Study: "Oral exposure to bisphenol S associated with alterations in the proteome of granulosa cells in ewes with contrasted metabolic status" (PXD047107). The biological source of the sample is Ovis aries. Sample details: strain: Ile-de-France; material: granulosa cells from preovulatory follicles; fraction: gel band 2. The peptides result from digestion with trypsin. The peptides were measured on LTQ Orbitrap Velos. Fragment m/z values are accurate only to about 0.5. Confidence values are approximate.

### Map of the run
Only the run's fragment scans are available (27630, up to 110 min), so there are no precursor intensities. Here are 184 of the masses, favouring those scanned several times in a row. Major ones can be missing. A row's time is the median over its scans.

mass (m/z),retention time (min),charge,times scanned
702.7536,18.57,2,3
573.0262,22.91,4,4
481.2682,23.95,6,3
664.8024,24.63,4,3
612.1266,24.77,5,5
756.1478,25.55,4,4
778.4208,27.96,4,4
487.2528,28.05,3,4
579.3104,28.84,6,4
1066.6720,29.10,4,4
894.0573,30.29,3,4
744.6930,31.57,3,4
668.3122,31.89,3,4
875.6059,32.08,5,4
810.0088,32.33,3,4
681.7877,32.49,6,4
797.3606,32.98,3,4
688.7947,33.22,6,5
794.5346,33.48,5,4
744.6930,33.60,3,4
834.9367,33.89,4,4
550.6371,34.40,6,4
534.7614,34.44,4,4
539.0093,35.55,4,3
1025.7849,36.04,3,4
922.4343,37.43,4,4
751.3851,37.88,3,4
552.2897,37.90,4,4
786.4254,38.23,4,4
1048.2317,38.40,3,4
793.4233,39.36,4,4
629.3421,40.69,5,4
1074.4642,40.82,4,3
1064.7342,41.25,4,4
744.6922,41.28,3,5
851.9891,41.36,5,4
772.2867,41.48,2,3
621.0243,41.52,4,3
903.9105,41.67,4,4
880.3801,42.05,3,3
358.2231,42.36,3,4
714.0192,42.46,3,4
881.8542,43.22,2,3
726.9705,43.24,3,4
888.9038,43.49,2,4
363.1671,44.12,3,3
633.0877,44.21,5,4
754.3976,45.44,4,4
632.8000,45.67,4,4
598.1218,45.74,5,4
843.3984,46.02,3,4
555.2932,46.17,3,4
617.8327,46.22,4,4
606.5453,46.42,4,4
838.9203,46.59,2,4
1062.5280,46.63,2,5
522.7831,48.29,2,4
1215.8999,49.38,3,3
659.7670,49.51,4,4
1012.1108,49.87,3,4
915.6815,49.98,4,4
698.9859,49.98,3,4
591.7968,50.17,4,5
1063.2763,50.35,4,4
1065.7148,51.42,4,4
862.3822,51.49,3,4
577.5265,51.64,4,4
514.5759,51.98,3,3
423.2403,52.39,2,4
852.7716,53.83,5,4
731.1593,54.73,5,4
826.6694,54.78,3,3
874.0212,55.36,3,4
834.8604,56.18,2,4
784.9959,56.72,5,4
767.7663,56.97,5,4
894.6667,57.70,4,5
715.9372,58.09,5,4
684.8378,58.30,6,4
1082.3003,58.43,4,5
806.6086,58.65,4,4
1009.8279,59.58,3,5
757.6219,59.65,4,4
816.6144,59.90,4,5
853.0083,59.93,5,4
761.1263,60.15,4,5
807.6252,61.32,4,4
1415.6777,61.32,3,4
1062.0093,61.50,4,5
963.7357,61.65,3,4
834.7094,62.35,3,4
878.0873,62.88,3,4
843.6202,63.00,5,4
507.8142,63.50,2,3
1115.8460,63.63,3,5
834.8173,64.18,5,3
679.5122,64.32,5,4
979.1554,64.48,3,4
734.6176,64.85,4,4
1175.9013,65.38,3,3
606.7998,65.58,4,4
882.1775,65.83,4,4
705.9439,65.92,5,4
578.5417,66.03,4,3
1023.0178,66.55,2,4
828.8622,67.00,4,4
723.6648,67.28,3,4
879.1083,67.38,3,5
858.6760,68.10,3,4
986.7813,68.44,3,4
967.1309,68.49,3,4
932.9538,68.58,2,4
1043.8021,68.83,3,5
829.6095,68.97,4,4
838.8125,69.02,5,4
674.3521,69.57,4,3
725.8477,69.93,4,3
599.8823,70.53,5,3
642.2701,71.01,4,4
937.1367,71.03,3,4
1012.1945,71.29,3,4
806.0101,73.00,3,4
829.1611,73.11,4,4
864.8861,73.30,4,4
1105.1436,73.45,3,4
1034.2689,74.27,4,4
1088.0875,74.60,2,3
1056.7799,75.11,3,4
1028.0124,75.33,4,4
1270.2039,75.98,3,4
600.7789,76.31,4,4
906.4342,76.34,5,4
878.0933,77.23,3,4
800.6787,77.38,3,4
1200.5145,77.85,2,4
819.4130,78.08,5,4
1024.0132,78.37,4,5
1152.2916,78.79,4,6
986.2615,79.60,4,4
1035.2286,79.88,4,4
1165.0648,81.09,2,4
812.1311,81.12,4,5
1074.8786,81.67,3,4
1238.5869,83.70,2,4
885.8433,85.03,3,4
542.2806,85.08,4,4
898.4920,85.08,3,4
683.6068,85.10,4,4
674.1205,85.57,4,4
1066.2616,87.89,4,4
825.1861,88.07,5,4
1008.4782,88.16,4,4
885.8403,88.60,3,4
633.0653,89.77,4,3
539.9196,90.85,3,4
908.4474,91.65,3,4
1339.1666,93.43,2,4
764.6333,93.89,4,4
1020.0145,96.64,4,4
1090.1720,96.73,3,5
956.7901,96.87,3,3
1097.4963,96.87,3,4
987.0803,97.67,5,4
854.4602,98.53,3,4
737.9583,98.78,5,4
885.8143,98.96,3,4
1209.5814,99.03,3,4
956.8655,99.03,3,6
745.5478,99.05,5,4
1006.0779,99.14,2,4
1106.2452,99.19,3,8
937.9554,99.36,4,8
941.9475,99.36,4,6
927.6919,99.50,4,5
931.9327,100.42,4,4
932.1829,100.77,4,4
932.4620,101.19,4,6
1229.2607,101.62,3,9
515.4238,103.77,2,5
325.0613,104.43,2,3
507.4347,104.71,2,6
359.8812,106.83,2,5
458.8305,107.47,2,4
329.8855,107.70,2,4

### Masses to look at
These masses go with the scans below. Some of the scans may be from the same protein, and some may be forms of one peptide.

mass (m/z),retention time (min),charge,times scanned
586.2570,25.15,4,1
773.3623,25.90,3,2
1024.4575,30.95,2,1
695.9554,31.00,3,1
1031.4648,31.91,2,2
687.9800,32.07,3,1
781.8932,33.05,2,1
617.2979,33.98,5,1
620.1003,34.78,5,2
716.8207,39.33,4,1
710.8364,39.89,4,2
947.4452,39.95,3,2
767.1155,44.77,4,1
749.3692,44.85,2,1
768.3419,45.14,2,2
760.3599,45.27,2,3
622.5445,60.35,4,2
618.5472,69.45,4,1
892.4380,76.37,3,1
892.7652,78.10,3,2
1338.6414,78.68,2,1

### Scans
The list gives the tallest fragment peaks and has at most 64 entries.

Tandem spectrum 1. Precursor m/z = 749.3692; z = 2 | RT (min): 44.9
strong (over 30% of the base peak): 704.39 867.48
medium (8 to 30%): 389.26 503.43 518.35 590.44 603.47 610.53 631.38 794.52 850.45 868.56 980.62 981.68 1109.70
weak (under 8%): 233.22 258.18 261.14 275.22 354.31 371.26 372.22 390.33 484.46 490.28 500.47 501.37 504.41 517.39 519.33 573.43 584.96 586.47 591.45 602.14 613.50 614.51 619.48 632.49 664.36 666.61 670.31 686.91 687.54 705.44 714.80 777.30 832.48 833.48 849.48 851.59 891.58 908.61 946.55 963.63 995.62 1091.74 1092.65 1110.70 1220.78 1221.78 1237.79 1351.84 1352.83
Peaks accounted for:
- a2, 233.22
- y2-NH3, 258.18
- b2, 261.14
- y2, 275.22
- y3 or b3, 389.26
- a4, 490.28
- b4-H2O, 500.47
- b4-NH3, 501.37
- y4, 503.43
- y4 isotope, 504.41
- b4, 518.35
- b4 isotope, 519.33
- y5-NH3, 573.43
- y5, 590.44
- y5 isotope, 591.45
- a5, 603.47
- y10-H2O++, 610.53
- b5-H2O, 613.50
- y10++, 619.48
- b5, 631.38
- b5 isotope, 632.49
- y6, 704.39
- y6 isotope, 705.44
- b6, 794.52
- y7-H2O, 849.48
- y7-NH3, 850.45
- y7-NH3 isotope, 851.59
- y7, 867.48
- y7 isotope, 868.56
- b7-NH3, 891.58
- b7, 908.61
- y8-NH3, 963.63
- y8, 980.62
- y8 isotope, 981.68
- b8, 995.62
- y9 or b9, 1109.70
- y10, 1237.79
- b11, 1351.84
- b11 isotope, 1352.83
Proposed peptide: FLQEIYNSNNQK, 0.99
Protein: Fibrinogen gamma chain (FGG, A0AC11BYL8)

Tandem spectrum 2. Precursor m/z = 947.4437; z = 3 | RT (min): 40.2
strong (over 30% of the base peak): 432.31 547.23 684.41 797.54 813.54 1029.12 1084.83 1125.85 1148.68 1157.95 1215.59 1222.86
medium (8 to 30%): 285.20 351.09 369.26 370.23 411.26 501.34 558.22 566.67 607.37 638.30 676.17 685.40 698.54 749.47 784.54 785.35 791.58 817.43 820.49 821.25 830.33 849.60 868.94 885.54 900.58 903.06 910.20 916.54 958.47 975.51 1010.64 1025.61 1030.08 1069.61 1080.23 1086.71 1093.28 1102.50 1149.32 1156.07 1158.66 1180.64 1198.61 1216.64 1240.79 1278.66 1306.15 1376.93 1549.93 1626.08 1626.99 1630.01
Peaks accounted for:
- b3, 285.20
- y4, 432.31
- y5, 547.23
- b6-H2O, 638.30
- y6, 684.41
- y6 isotope, 685.40
- b7, 784.54
- y7, 797.54
- y14++, 813.54
- b14-H2O++, 849.60
- y15-H2O++, 868.94
- b8 or b16++, 958.47
- y17++, 1029.12
- y18++, 1093.28
- y10, 1125.85
- y19-H2O++, 1148.68
- y19++, 1157.95
- b10-NH3, 1198.61
- b10, 1215.59
- b10 isotope, 1216.64
- y11, 1240.79
- y21++, 1278.66
Proposed peptide: VGQLEEQC(+71.04)QEPC(+57.02)QDTVKIHDVTGR, 0.85; alternatively another sequence or form, 0.15
Protein: Fibrinogen gamma chain (FGG, A0AC11BYL8)

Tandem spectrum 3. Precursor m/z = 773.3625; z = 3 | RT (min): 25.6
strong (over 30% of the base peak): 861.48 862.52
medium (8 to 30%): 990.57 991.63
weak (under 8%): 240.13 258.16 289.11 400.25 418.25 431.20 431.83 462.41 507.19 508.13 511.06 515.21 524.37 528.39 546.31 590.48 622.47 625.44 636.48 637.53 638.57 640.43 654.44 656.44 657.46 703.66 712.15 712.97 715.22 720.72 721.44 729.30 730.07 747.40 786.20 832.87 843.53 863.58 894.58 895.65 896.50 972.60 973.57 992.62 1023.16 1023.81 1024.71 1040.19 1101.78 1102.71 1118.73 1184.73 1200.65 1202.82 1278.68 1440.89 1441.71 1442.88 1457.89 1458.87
Peaks accounted for:
- y4, 462.41
- b5-NH3, 524.37
- y5, 590.48
- b6-H2O, 636.48
- b6-NH3, 637.53
- b6-NH3 isotope, 638.57
- b6, 654.44
- y7-H2O, 843.53
- y7, 861.48
- y7 isotope, 862.52
- b8-H2O, 894.58
- b8-NH3, 895.65
- b8-NH3 isotope, 896.50
- y8-H2O, 972.60
- y8, 990.57
- y8 isotope, 991.63
- y9, 1118.73
- b10, 1200.65
- y10, 1278.68
- b12, 1457.89
- b12 isotope, 1458.87
Proposed peptide: QKVGQLEEQC(+57.02)QEPC(+71.04)QDTVK, 0.35; alternatively another sequence or form, 0.65
Protein: Fibrinogen gamma chain (FGG, A0AC11BYL8), if the peptide is right

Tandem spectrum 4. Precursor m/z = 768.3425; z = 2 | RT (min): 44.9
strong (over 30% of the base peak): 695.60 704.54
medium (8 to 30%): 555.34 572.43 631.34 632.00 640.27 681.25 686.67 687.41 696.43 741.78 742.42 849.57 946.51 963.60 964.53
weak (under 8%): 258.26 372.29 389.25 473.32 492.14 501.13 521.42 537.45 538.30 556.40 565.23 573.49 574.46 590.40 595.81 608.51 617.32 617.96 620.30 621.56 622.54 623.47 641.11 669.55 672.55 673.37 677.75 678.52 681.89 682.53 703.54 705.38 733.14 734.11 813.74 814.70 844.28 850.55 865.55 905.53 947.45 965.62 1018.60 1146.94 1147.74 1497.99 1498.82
Relative to scan 1, this peptide measures about 37.95 Da heavier. The peaks in common include scan 1's y5 and y6. Moved by the same mass: that scan's b5 to 669.55, b7 to 946.51.
Peaks accounted for:
- y2-NH3, 258.26
- b4-H2O, 538.30
- y5-H2O, 572.43
- y5, 590.40
- b5, 669.55
- y6-NH3, 687.41
- y6, 704.54
- y6 isotope, 705.38
- y7-H2O, 849.57
- b7, 946.51
- b7 isotope, 947.45
- y8-NH3, 963.60
Proposed peptide: FLQEIYNSNNQK + a calcium ion in place of two protons (+37.947 Da) (site open), 0.90
Protein: Fibrinogen gamma chain (FGG, A0AC11BYL8)

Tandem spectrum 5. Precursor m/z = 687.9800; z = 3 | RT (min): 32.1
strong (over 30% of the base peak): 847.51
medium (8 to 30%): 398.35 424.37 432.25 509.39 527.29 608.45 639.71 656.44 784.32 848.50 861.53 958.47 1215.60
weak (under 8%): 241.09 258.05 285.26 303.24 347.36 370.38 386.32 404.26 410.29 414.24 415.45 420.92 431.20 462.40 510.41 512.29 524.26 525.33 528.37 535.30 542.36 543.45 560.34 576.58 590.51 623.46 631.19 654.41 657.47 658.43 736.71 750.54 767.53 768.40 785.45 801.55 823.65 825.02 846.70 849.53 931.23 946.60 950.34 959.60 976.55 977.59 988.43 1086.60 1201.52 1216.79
Compared with scan 2, this peptide measures about 778.39 Da lighter. Shared peaks include scan 2's b3 and b10. Shifted by that mass, divided by the ion's charge: that scan's y10 to 347.36 (y3 here), y11 to 462.40 (y4 here), y14++ to 424.37 (y7++ here), y17++ to 639.71 (y10++ here), y19++ to 768.40 (y12++ here).
Peaks accounted for:
- b3, 285.26
- y3, 347.36
- a4, 370.38
- b4, 398.35
- y7++, 424.37
- y4, 462.40
- b5-H2O, 509.39
- b5, 527.29
- b5 isotope, 528.37
- y5, 590.51
- b10++, 608.45
- y10++, 639.71
- b6, 656.44
- b6 isotope, 657.47
- y6, 750.54
- y12++, 768.40
- y7, 847.51
- y7 isotope, 848.50
- b8 or b16++, 958.47
- y8, 976.55
- y8 isotope, 977.59
- b9, 1086.60
- b10, 1215.60
- b10 isotope, 1216.79
Proposed peptide: VGQLEEQC(+71.04)QEPC(+57.02)QDTVK, 0.75; alternatively another sequence or form, 0.25
Protein: Fibrinogen gamma chain (FGG, A0AC11BYL8), if the peptide is right

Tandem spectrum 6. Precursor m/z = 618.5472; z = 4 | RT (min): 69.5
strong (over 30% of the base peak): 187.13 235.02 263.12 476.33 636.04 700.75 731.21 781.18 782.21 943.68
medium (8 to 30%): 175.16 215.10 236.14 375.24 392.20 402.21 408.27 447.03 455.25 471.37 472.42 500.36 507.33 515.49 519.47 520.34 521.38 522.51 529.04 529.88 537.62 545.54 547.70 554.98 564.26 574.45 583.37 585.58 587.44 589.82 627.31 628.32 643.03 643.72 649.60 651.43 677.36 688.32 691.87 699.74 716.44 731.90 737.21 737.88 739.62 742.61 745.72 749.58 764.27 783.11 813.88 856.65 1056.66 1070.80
Peaks accounted for:
- y1, 175.16
- a2, 235.02
- b2, 263.12
- b3, 392.20
- b7++, 455.25
- y8++, 472.42
- y4, 476.33
- b4, 521.38
- y9++, 529.04
- y10++, 585.58
- y5-H2O, 587.44
- y11++, 636.04
- y12++, 700.75
- y6, 742.61
- b6 or y19+++, 781.18
- y7 or b14-H2O++, 856.65
- y8, 943.68
- y9, 1056.66
Proposed peptide: MMEEIM(+15.99)KYETLISNHESTIR, 0.70; alternatively M(+15.99)MEEIMKYETLISNHESTIR, 0.20; alternatively MM(+15.99)EEIMKYETLISNHESTIR, 0.10
Protein: Fibrinogen gamma chain (FGG, A0AC11BYL8)

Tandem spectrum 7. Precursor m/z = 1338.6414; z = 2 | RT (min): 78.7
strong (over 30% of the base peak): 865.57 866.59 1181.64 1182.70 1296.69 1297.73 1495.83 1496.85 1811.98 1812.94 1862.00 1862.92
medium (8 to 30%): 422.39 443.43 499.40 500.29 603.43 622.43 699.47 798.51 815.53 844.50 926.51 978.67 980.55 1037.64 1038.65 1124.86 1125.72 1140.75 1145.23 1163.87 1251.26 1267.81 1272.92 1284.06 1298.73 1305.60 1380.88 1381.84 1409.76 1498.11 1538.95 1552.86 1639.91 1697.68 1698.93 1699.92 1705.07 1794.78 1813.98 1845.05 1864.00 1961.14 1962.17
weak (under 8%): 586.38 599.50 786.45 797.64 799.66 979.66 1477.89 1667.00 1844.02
Peaks accounted for:
- y3, 422.39
- b5-NH3, 586.38
- b5, 603.43
- y5, 622.43
- b6-NH3, 699.47
- b7-H2O, 797.64
- b7-NH3, 798.51
- b7, 815.53
- y7, 865.57
- y7 isotope, 866.59
- b8, 978.67
- b8 isotope, 979.66
- y8, 980.55
- y9, 1037.64
- y11, 1181.64
- y11 isotope, 1182.70
- b10, 1267.81
- y12, 1296.69
- b11, 1380.88
- b11 isotope, 1381.84
- y13, 1409.76
- b12-H2O, 1477.89
- b12, 1495.83
- b12 isotope, 1496.85
- y14, 1538.95
- b13, 1552.86
- b14, 1639.91
- b16, 1811.98
- b16 isotope, 1812.94
- y16-H2O, 1844.02
- y16-H2O isotope, 1845.05
- y16, 1862.00
- y16 isotope, 1862.92
- y17, 1961.14
Proposed peptide: AKQQFLVYC(+57.02)EIDGSGN(+0.98)GWTVFQK, 0.98
Protein: Fibrinogen gamma chain (FGG, A0AC11BYL8)

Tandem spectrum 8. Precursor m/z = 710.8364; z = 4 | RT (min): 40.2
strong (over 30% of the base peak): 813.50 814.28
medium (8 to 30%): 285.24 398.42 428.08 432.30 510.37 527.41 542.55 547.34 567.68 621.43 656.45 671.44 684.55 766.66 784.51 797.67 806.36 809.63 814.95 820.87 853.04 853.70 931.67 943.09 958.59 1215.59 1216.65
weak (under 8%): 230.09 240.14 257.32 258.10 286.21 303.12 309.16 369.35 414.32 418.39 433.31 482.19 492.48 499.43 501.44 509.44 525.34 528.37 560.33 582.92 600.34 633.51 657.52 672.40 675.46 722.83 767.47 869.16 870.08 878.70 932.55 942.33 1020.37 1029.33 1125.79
The same neutral mass as scan 2, at another charge and at about the same time. The peaks in common include scan 2's b10, y4, y5, y6, y7, y10, y14++ and y17++.
Peaks accounted for:
- a3, 257.32
- b3, 285.24
- b4, 398.42
- y4-H2O, 414.32
- y4, 432.30
- y4 isotope, 433.31
- a5, 499.43
- b5-H2O, 509.44
- b5-NH3 or y13+++, 510.37
- b5, 527.41
- b5 isotope, 528.37
- y5, 547.34
- b6, 656.45
- b6 isotope, 657.52
- y6, 684.55
- b7, 784.51
- y7, 797.67
- y14++, 813.50
- y21+++, 853.04
- y16++, 942.33
- b8 or b16++, 958.59
- y17++, 1029.33
- y10, 1125.79
- b10, 1215.59
- b10 isotope, 1216.65
Proposed peptide: VGQLEEQC(+71.04)QEPC(+57.02)QDTVKIHDVTGR, 0.85; alternatively another sequence or form, 0.15
Protein: Fibrinogen gamma chain (FGG, A0AC11BYL8)

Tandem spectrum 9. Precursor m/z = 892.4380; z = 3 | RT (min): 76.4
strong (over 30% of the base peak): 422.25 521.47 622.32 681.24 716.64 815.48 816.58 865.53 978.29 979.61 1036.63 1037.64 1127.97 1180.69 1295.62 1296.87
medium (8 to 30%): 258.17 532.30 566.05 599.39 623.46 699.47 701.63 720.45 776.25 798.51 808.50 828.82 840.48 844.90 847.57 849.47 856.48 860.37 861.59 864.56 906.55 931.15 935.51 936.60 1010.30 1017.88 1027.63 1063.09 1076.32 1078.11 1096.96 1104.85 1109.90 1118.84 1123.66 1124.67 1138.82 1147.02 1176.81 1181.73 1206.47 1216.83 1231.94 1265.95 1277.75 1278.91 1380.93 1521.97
Relative to scan 7, this peptide measures about 0.98 Da lighter. The peaks in common include scan 7's b7, b11, y3, y5 and y7.
Peaks accounted for:
- y2-NH3, 258.17
- y3, 422.25
- y4, 521.47
- y5, 622.32
- y5 isotope, 623.46
- b6-NH3, 699.47
- b6, 716.64
- b7-NH3, 798.51
- y6, 808.50
- b7, 815.48
- b7 isotope, 816.58
- y7-H2O, 847.57
- y7, 865.53
- y16++, 931.15
- y8, 979.61
- b18++, 1027.63
- y9, 1036.63
- y9 isotope, 1037.64
- b19++, 1078.11
- b20-H2O++, 1118.84
- y10, 1123.66
- y10 isotope, 1124.67
- b20++, 1127.97
- b9, 1138.82
- y11, 1180.69
- y11 isotope, 1181.73
- y12, 1295.62
- b11, 1380.93
Proposed peptide: AKQQFLVYC(+57.02)EIDGSGNGWTVFQK, 0.99
Protein: Fibrinogen gamma chain (FGG, A0AC11BYL8)

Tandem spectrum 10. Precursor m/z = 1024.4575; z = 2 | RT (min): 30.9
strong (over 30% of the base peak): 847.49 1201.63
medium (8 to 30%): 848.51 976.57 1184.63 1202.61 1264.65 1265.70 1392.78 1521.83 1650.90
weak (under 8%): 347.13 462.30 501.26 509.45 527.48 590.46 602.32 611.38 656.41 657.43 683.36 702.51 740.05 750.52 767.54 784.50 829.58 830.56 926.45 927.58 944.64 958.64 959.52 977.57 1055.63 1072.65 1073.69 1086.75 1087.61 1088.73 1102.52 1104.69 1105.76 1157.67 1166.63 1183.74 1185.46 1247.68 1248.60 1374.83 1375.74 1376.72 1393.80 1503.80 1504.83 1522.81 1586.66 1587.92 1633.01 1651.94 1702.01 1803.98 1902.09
Relative to scan 8, this peptide measures about 792.42 Da lighter. Shared peaks include scan 8's b5, b6 and b7.
Peaks accounted for:
- y4, 462.30
- b5-H2O, 509.45
- b5, 527.48
- y5, 590.46
- b6, 656.41
- y6, 750.52
- b7-NH3, 767.54
- b7, 784.50
- y7-H2O, 829.58
- y7, 847.49
- y7 isotope, 848.51
- b8, 944.64
- y8-H2O, 958.64
- y8, 976.57
- y8 isotope, 977.57
- b9-NH3, 1055.63
- b9, 1072.65
- b9 isotope, 1073.69
- y9-H2O, 1086.75
- y9-NH3, 1087.61
- y9-NH3 isotope, 1088.73
- y9, 1104.69
- y9 isotope, 1105.76
- b10-H2O, 1183.74
- b10-NH3, 1184.63
- b10-NH3 isotope, 1185.46
- b10, 1201.63
- b10 isotope, 1202.61
- y10-NH3, 1247.68
- y10-NH3 isotope, 1248.60
- y10, 1264.65
- y10 isotope, 1265.70
- y11-H2O, 1374.83
- y11-NH3, 1375.74
- y11-NH3 isotope, 1376.72
- y11, 1392.78
- y11 isotope, 1393.80
- y12-H2O, 1503.80
- y12, 1521.83
- y12 isotope, 1522.81
- y13, 1650.90
- y13 isotope, 1651.94
- b16, 1902.09
Proposed peptide: VGQLEEQC(+57.02)QEPC(+57.02)QDTVK, 0.99
Protein: Fibrinogen gamma chain (FGG, A0AC11BYL8)

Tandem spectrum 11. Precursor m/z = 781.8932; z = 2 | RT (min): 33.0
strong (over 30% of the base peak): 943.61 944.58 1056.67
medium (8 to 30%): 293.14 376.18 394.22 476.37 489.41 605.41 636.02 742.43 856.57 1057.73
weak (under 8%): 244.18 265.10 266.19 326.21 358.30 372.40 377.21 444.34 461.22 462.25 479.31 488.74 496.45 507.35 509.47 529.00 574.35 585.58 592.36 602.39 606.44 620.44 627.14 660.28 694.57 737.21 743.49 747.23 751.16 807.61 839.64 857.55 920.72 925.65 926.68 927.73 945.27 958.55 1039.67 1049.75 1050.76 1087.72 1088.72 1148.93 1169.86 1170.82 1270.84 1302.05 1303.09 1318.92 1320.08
Peaks accounted for:
- b2, 293.14
- b3-H2O, 376.18
- b3, 394.22
- y4, 476.37
- a4, 479.31
- b4-H2O, 489.41
- b4, 507.35
- y9++, 529.00
- a5, 592.36
- b5-H2O, 602.39
- y5, 605.41
- y5 isotope, 606.44
- b5, 620.44
- y11++, 636.02
- y6, 742.43
- y6 isotope, 743.49
- y7, 856.57
- y7 isotope, 857.55
- y8-H2O, 925.65
- y8, 943.61
- y8 isotope, 944.58
- b8, 958.55
- y9-NH3, 1039.67
- y9, 1056.67
- y9 isotope, 1057.73
- b9, 1087.72
- b9 isotope, 1088.72
- y10, 1169.86
- y10 isotope, 1170.82
- y11, 1270.84
Proposed peptide: YETLISNHESTIR, 0.99
Protein: Fibrinogen gamma chain (FGG, A0AC11BYL8)

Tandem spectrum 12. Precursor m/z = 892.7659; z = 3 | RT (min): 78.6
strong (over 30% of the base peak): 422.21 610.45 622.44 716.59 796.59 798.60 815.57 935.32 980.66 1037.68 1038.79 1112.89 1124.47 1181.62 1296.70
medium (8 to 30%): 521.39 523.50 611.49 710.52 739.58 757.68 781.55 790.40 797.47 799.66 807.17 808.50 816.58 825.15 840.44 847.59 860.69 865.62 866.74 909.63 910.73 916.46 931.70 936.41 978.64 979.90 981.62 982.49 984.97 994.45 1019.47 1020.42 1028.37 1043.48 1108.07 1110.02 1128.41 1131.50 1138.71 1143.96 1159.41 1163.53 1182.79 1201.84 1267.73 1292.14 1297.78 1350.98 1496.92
The same neutral mass as scan 7, in a different charge state and at about the same time. Shared peaks include scan 7's b8, b10, y3, y5, y7, y8, y11 and y12.
Peaks accounted for:
- y3, 422.21
- y4, 521.39
- y5, 622.44
- b6, 716.59
- b12-H2O++, 739.58
- y6, 808.50
- b7, 815.57
- b7 isotope, 816.58
- y7, 865.62
- y16++, 931.70
- b17++, 935.32
- b8, 978.64
- y8, 980.66
- y8 isotope, 981.62
- y9 or y18++, 1037.68
- y10, 1124.47
- b20++, 1128.41
- b9, 1138.71
- y11, 1181.62
- y11 isotope, 1182.79
- b21++, 1201.84
- b10, 1267.73
- y12, 1296.70
- y12 isotope, 1297.78
Proposed peptide: AKQQFLVYC(+57.02)EIDGSGN(+0.98)GWTVFQK, 0.95
Protein: Fibrinogen gamma chain (FGG, A0AC11BYL8)

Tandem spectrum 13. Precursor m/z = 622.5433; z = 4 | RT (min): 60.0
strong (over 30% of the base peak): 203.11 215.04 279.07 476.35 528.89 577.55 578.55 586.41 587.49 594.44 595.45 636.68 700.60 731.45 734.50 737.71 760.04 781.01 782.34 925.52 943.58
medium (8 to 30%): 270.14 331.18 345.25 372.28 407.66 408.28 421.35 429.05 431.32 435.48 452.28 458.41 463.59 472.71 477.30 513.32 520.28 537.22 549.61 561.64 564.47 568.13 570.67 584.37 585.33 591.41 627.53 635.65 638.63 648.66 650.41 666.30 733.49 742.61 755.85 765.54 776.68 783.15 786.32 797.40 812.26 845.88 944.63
Against scan 11, this peptide measures about 924.37 Da heavier. Shared peaks include that scan's y4, y6, y8 and y9++.
Peaks accounted for:
- b2, 279.07
- b3, 408.28
- y7++, 429.05
- y4-H2O, 458.41
- y4, 476.35
- y4 isotope, 477.30
- y9++, 528.89
- b4, 537.22
- y10++, 585.33
- b5, 650.41
- y12++, 700.60
- y6, 742.61
- y13++, 782.34
- b6, 797.40
- b7, 925.52
- y8, 943.58
- y8 isotope, 944.63
Proposed peptide: MM(+15.99)EEIM(+15.99)KYETLISNHESTIR, 0.55; alternatively M(+15.99)MEEIM(+15.99)KYETLISNHESTIR, 0.40
Protein: Fibrinogen gamma chain (FGG, A0AC11BYL8)

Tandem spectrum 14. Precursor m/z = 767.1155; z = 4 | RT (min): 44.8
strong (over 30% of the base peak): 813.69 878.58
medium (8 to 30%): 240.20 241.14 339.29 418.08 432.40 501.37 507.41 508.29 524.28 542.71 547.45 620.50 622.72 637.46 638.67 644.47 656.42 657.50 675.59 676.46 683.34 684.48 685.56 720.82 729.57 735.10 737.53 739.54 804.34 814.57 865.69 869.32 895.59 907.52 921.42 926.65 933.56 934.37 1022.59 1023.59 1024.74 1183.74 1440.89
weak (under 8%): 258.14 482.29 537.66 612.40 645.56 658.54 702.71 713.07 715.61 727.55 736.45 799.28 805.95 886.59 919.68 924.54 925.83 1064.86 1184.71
Relative to scan 8, the neutral mass is about 225.12 Da heavier. Shared peaks include that scan's y4, y5, y6 and y14++. Moved by the same mass: that scan's b10 to 1440.89 (b12 here).
Peaks accounted for:
- b2, 240.20
- b3, 339.29
- y4, 432.40
- b5-NH3, 507.41
- b5, 524.28
- y5, 547.45
- b6-NH3, 620.50
- b6, 637.46
- b11++, 656.42
- y6, 684.48
- y14++, 813.69
- b8, 895.59
- y8, 925.83
- b9, 1023.59
- y9, 1024.74
- b10, 1183.74
- b10 isotope, 1184.71
- b12, 1440.89
Proposed peptide: (-17.03)-QKVGQLEEQC(+57.02)QEPC(+57.02)QDTVKIHDVTGR, 0.99
Protein: Fibrinogen gamma chain (FGG, A0AC11BYL8)

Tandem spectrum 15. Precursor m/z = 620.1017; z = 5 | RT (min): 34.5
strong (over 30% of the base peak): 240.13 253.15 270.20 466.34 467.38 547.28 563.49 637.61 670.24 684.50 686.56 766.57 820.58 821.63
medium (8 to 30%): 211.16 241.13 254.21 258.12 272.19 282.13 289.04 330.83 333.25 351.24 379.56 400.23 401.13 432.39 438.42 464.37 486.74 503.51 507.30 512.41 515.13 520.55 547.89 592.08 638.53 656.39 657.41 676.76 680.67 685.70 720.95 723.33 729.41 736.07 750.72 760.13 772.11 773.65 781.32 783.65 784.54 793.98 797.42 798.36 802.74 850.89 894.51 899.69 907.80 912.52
Peaks accounted for:
- y3, 333.25
- y4, 432.39
- y5, 547.28
- y10++, 563.49
- y6, 684.50
- y6 isotope, 685.70
- y17+++, 686.56
- b12++ or y18+++, 729.41
- b7, 783.65
- y7, 797.42
- y14++, 820.58
- b8-H2O, 894.51
- b8, 912.52
Proposed peptide: QKVGQLEEQC(+57.02)QEPC(+71.04)QDTVKIHDVTGR, 0.35; alternatively another sequence or form, 0.65
Protein: Fibrinogen gamma chain (FGG, A0AC11BYL8), if the peptide is right

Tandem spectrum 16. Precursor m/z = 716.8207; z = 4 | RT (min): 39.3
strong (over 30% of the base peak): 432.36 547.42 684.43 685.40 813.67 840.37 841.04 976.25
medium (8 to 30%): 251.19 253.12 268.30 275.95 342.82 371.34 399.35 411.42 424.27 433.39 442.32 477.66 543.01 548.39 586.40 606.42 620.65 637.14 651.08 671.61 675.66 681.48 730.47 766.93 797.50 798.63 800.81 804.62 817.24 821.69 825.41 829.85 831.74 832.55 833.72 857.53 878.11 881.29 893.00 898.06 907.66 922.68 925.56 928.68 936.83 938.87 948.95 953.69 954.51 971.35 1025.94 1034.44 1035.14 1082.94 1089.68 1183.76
Peaks accounted for:
- y6++, 342.82
- y7++, 399.35
- y4, 432.36
- y4 isotope, 433.39
- y5, 547.42
- y5 isotope, 548.39
- y6, 684.43
- y6 isotope, 685.40
- y7, 797.50
- y7 isotope, 798.63
- y14++, 813.67
- y8, 925.56
- b17++, 1034.44
Proposed peptide: VGQLEEQC(+57.02)QEPC(+57.02)QDTVKIHDVTGR and a calcium ion in place of two protons (+37.947 Da), position not fixed by the fragments, 0.40; alternatively another sequence or form, 0.60
Protein: Fibrinogen gamma chain (FGG, A0AC11BYL8), if the peptide is right

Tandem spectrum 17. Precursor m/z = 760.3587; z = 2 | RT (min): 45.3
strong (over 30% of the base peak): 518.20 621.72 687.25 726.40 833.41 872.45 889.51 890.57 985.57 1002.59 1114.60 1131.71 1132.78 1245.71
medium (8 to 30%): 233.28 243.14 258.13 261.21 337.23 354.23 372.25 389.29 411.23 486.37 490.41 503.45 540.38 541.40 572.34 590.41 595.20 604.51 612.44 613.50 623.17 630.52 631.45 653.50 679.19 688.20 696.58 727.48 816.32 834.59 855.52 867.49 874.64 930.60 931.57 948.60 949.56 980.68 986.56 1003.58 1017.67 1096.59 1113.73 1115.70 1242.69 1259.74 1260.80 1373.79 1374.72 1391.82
Compared with scan 1, this peptide measures about 21.98 Da heavier. The peaks in common include that scan's b2, y4, y5, y7 and y8. Moved by the same mass: that scan's b4 to 540.38, b5 to 653.50, b7 to 930.60, b8 to 1017.67, b11 to 1373.79.
Peaks accounted for:
- a2, 233.28
- b2, 261.21
- b3-NH3 or y3-NH3, 372.25
- y3 or b3, 389.29
- y4-NH3, 486.37
- y4, 503.45
- b4, 540.38
- y5, 590.41
- y10++, 630.52
- b5, 653.50
- y11++, 687.25
- y7, 867.49
- b7, 930.60
- b7 isotope, 931.57
- y8, 980.68
- b8, 1017.67
- b9-H2O or y9-H2O, 1113.73
- b9-NH3 or y9-NH3, 1114.60
- y9, 1131.71
- y9 isotope, 1132.78
- y10-NH3, 1242.69
- b10, 1245.71
- y10, 1259.74
- y10 isotope, 1260.80
- b11, 1373.79
- b11 isotope, 1374.72
Proposed peptide: FLQEIYNSNNQK + a sodium ion in place of a proton (+21.982 Da) (site open), 0.90
Protein: Fibrinogen gamma chain (FGG, A0AC11BYL8)

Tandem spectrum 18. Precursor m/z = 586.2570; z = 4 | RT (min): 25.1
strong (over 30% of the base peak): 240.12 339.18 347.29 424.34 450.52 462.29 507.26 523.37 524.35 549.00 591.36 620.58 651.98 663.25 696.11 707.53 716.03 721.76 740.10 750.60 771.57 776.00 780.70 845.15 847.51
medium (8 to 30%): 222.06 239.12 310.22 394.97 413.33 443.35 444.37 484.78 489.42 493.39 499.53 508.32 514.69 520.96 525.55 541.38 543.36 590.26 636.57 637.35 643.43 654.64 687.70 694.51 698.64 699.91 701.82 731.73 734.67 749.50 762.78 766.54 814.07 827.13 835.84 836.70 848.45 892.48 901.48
Relative to scan 10, the neutral mass is about 294.10 Da heavier. Shared peaks include that scan's y4, y5, y6 and y7.
Peaks accounted for:
- b2-H2O, 239.12
- y3, 347.29
- b4, 413.33
- y4, 462.29
- b9++, 520.96
- b5, 541.38
- y5, 590.26
- b6-NH3, 637.35
- y10++, 651.98
- b6, 654.64
- y11++, 716.03
- y6, 750.60
- b7-NH3, 766.54
- y12++, 780.70
- y13++, 845.15
- y7, 847.51
- y7 isotope, 848.45
- y14++, 901.48
Proposed peptide: QKVGQLEEQC(+57.02)QEPC(+57.02)QDTVK with a calcium ion in place of two protons (+37.947 Da) (unlocalised), 0.90
Protein: Fibrinogen gamma chain (FGG, A0AC11BYL8)

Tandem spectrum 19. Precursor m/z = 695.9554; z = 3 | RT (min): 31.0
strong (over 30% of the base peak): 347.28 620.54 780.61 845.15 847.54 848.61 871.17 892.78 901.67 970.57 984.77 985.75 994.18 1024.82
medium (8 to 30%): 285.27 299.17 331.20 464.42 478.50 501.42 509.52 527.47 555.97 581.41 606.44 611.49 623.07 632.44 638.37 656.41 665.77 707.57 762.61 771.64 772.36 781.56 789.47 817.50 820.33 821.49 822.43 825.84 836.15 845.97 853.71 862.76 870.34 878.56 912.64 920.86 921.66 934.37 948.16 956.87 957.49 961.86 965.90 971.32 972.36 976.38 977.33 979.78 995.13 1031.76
Relative to scan 10, this peptide measures about 37.94 Da heavier. Recurring here: that scan's b5, y7 and y8. Shifted by that mass: that scan's b7 to 822.43.
Peaks accounted for:
- b3, 285.27
- y3, 347.28
- b5, 527.47
- b9++, 555.97
- b10++, 620.54
- y12++, 780.61
- b7, 822.43
- y13++, 845.15
- y7, 847.54
- y7 isotope, 848.61
- b14++, 870.34
- y14++, 901.67
- b15++, 920.86
- b16++, 970.57
- y8, 976.38
- y16++, 994.18
Proposed peptide: VGQLEEQC(+57.02)QEPC(+57.02)QDTVK and a calcium ion in place of two protons (+37.947 Da), position not fixed by the fragments, 0.90
Protein: Fibrinogen gamma chain (FGG, A0AC11BYL8)

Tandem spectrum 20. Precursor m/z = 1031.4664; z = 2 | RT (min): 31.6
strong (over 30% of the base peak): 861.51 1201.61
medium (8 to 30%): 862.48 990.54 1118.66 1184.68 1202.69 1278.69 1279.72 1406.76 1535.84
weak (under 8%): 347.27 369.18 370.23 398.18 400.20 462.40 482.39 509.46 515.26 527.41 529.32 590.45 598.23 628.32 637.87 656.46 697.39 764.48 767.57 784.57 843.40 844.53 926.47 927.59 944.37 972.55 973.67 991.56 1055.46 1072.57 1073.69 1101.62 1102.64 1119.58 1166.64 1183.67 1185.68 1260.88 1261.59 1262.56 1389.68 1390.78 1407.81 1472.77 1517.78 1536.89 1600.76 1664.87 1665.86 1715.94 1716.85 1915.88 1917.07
Relative to scan 10, the neutral mass is about 14.02 Da heavier. The peaks in common include that scan's b5, b6, b7, b9, b10, y4 and y5. Moved by the same mass: that scan's b16 to 1915.88, y6 to 764.48, y7 to 861.51, y8 to 990.54, y9 to 1118.66.
Peaks accounted for:
- y3, 347.27
- y4, 462.40
- b5-H2O, 509.46
- b5, 527.41
- y5, 590.45
- b6, 656.46
- y6, 764.48
- b7-NH3, 767.57
- b7, 784.57
- y7, 861.51
- y7 isotope, 862.48
- b8-H2O, 926.47
- y8-H2O, 972.55
- y8, 990.54
- y8 isotope, 991.56
- b9, 1072.57
- b9 isotope, 1073.69
- y9-NH3, 1101.62
- y9-NH3 isotope, 1102.64
- y9, 1118.66
- y9 isotope, 1119.58
- b10-H2O, 1183.67
- b10-NH3, 1184.68
- b10-NH3 isotope, 1185.68
- b10, 1201.61
- b10 isotope, 1202.69
- y10-NH3, 1261.59
- y10-NH3 isotope, 1262.56
- y10, 1278.69
- y10 isotope, 1279.72
- y11-NH3, 1389.68
- y11-NH3 isotope, 1390.78
- y11, 1406.76
- y11 isotope, 1407.81
- b12, 1472.77
- y12-H2O, 1517.78
- y12, 1535.84
- y12 isotope, 1536.89
- b13, 1600.76
- y13, 1664.87
- y13 isotope, 1665.86
- b14, 1715.94
- b14 isotope, 1716.85
- b16, 1915.88
- b16 isotope, 1917.07
Proposed peptide: VGQLEEQC(+57.02)QEPC(+71.04)QDTVK, 0.90
Protein: Fibrinogen gamma chain (FGG, A0AC11BYL8)

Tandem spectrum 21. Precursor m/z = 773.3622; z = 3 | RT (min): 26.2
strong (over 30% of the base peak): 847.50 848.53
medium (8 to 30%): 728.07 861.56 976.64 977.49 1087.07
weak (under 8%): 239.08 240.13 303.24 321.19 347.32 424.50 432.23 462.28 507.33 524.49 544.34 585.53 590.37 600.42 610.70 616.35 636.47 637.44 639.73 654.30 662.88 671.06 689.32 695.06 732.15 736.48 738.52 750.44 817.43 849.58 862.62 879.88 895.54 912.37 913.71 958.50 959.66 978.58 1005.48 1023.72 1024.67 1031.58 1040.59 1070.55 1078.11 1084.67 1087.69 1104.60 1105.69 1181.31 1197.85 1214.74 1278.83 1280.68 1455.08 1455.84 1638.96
Compared with scan 20, the neutral mass is about 256.15 Da heavier. Recurring here: scan 20's y3, y4 and y5. Moved by the same mass: that scan's b7 to 1040.59 (b9 here).
Peaks accounted for:
- y3, 347.32
- y4, 462.28
- y5, 590.37
- b6-H2O, 636.47
- b6-NH3, 637.44
- b12++, 736.48
- y6, 750.44
- y7, 847.50
- y7 isotope, 848.53
- b8-NH3, 895.54
- y8-H2O, 958.50
- y8-H2O isotope, 959.66
- y8, 976.64
- y8 isotope, 977.49
- y17++, 1031.58
- b9, 1040.59
- y9, 1104.60
- y9 isotope, 1105.69
- b10, 1214.74
Proposed peptide: QKVGQLEEQC(+71.04)QEPC(+57.02)QDTVK, 0.90
Protein: Fibrinogen gamma chain (FGG, A0AC11BYL8)

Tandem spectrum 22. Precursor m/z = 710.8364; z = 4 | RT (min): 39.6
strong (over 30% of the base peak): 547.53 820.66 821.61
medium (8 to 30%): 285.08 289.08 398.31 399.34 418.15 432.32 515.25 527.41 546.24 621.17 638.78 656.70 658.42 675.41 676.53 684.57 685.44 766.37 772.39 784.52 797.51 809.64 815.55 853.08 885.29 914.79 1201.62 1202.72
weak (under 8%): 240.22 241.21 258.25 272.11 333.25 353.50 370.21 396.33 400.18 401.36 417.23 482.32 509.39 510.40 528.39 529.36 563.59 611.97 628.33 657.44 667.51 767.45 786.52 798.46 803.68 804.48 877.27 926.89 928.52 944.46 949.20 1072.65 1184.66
Same precursor as scan 8. A modification may sit on another residue here, which would move the fragments between the two sites. Recurring here: that scan's b4, b5, b7, y4, y6, y7 and y21+++.
Peaks accounted for:
- y3, 333.25
- b4, 398.31
- y4, 432.32
- b5-H2O, 509.39
- b5-NH3, 510.40
- y13+++, 515.25
- b5, 527.41
- b5 isotope, 528.39
- y5-H2O, 529.36
- y14+++ or y5, 547.53
- y10++, 563.59
- y11++, 621.17
- y6, 684.57
- b7-H2O or y19-H2O+++, 766.37
- b7, 784.52
- y7, 797.51
- y7 isotope, 798.46
- y14++, 820.66
- y21+++, 853.08
- y15++, 885.29
- y23+++, 914.79
- b8, 944.46
- y16++, 949.20
- b9, 1072.65
- b10-NH3, 1184.66
- b10, 1201.62
- b10 isotope, 1202.72
Proposed peptide: VGQLEEQC(+57.02)QEPC(+71.04)QDTVKIHDVTGR, 0.70; alternatively another sequence or form, 0.30
Protein: Fibrinogen gamma chain (FGG, A0AC11BYL8), if the peptide is right

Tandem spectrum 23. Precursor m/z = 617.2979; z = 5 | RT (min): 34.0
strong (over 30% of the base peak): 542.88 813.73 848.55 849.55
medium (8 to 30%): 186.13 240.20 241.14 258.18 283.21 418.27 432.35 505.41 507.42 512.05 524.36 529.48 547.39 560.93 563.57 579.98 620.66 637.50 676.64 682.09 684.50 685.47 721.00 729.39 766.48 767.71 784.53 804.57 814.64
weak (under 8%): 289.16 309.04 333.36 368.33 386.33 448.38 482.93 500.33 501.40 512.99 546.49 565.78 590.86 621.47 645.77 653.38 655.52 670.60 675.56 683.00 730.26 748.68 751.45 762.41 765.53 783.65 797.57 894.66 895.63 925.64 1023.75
Compared with scan 14, the neutral mass is about 17.02 Da heavier. Shared peaks include scan 14's y4, y5, y6, y8 and y14++.
Peaks accounted for:
- b2-NH3, 240.20
- y3, 333.36
- y4, 432.35
- b5-NH3, 524.36
- y14+++, 542.88
- y5, 547.39
- y10++, 563.57
- b6-NH3, 637.50
- y17+++, 682.09
- y6, 684.50
- b12++, 729.39
- b7-NH3, 766.48
- b7, 783.65
- y7, 797.57
- y14-H2O++ or y20-H2O+++, 804.57
- y14++, 813.73
- y21+++, 848.55
- b8-NH3, 895.63
- y8, 925.64
Proposed peptide: QKVGQLEEQC(+57.02)QEPC(+57.02)QDTVKIHDVTGR, 0.99
Protein: Fibrinogen gamma chain (FGG, A0AC11BYL8)

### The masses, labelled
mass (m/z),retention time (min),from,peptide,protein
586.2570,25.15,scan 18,QKVGQLEEQC(+57.02)QEPC(+57.02)QDTVK + a calcium ion in place of two protons (+37.947 Da) (site open),FGG
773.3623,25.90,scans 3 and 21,QKVGQLEEQC(+71.04)QEPC(+57.02)QDTVK,FGG
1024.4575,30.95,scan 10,VGQLEEQC(+57.02)QEPC(+57.02)QDTVK,FGG
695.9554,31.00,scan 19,"VGQLEEQC(+57.02)QEPC(+57.02)QDTVK, carrying a calcium ion in place of two protons (+37.947 Da) at an undetermined site",FGG
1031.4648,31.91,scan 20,VGQLEEQC(+57.02)QEPC(+71.04)QDTVK,FGG
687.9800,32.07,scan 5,VGQLEEQC(+71.04)QEPC(+57.02)QDTVK (uncertain),"FGG, if the peptide is right"
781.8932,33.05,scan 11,YETLISNHESTIR,FGG
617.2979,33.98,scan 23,QKVGQLEEQC(+57.02)QEPC(+57.02)QDTVKIHDVTGR,FGG
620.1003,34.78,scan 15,QKVGQLEEQC(+57.02)QEPC(+71.04)QDTVKIHDVTGR (only a guess),"FGG, if the peptide is right"
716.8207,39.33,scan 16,VGQLEEQC(+57.02)QEPC(+57.02)QDTVKIHDVTGR with a calcium ion in place of two protons (+37.947 Da); the site is not settled (only a guess),"FGG, if the peptide is right"
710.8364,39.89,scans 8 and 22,VGQLEEQC(+71.04)QEPC(+57.02)QDTVKIHDVTGR,FGG
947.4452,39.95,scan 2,VGQLEEQC(+71.04)QEPC(+57.02)QDTVKIHDVTGR,FGG
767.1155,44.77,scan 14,(-17.03)-QKVGQLEEQC(+57.02)QEPC(+57.02)QDTVKIHDVTGR,FGG
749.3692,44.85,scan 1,FLQEIYNSNNQK,FGG
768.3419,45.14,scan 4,"FLQEIYNSNNQK plus a calcium ion in place of two protons (+37.947 Da), site not determined",FGG
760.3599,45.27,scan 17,"FLQEIYNSNNQK, carrying a sodium ion in place of a proton (+21.982 Da) at an undetermined site",FGG
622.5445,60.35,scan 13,MM(+15.99)EEIM(+15.99)KYETLISNHESTIR (site uncertain),FGG
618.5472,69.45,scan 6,MMEEIM(+15.99)KYETLISNHESTIR (site uncertain),FGG
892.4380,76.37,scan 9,AKQQFLVYC(+57.02)EIDGSGNGWTVFQK,FGG
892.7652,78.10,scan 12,AKQQFLVYC(+57.02)EIDGSGN(+0.98)GWTVFQK,FGG
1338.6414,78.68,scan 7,AKQQFLVYC(+57.02)EIDGSGN(+0.98)GWTVFQK,FGG

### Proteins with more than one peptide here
- Scans 1, 2, 4, 6, 7, 8, 9, 10, 11, 12, 13, 14, 17, 18, 19, 20, 21 and 23: 8 peptides of Fibrinogen gamma chain (FGG, A0AC11BYL8). These scans cover residues 113-144, 150-175 and 198-220 of its 434 residues. Scans 3, 5, 15, 16 and 22 may belong here too.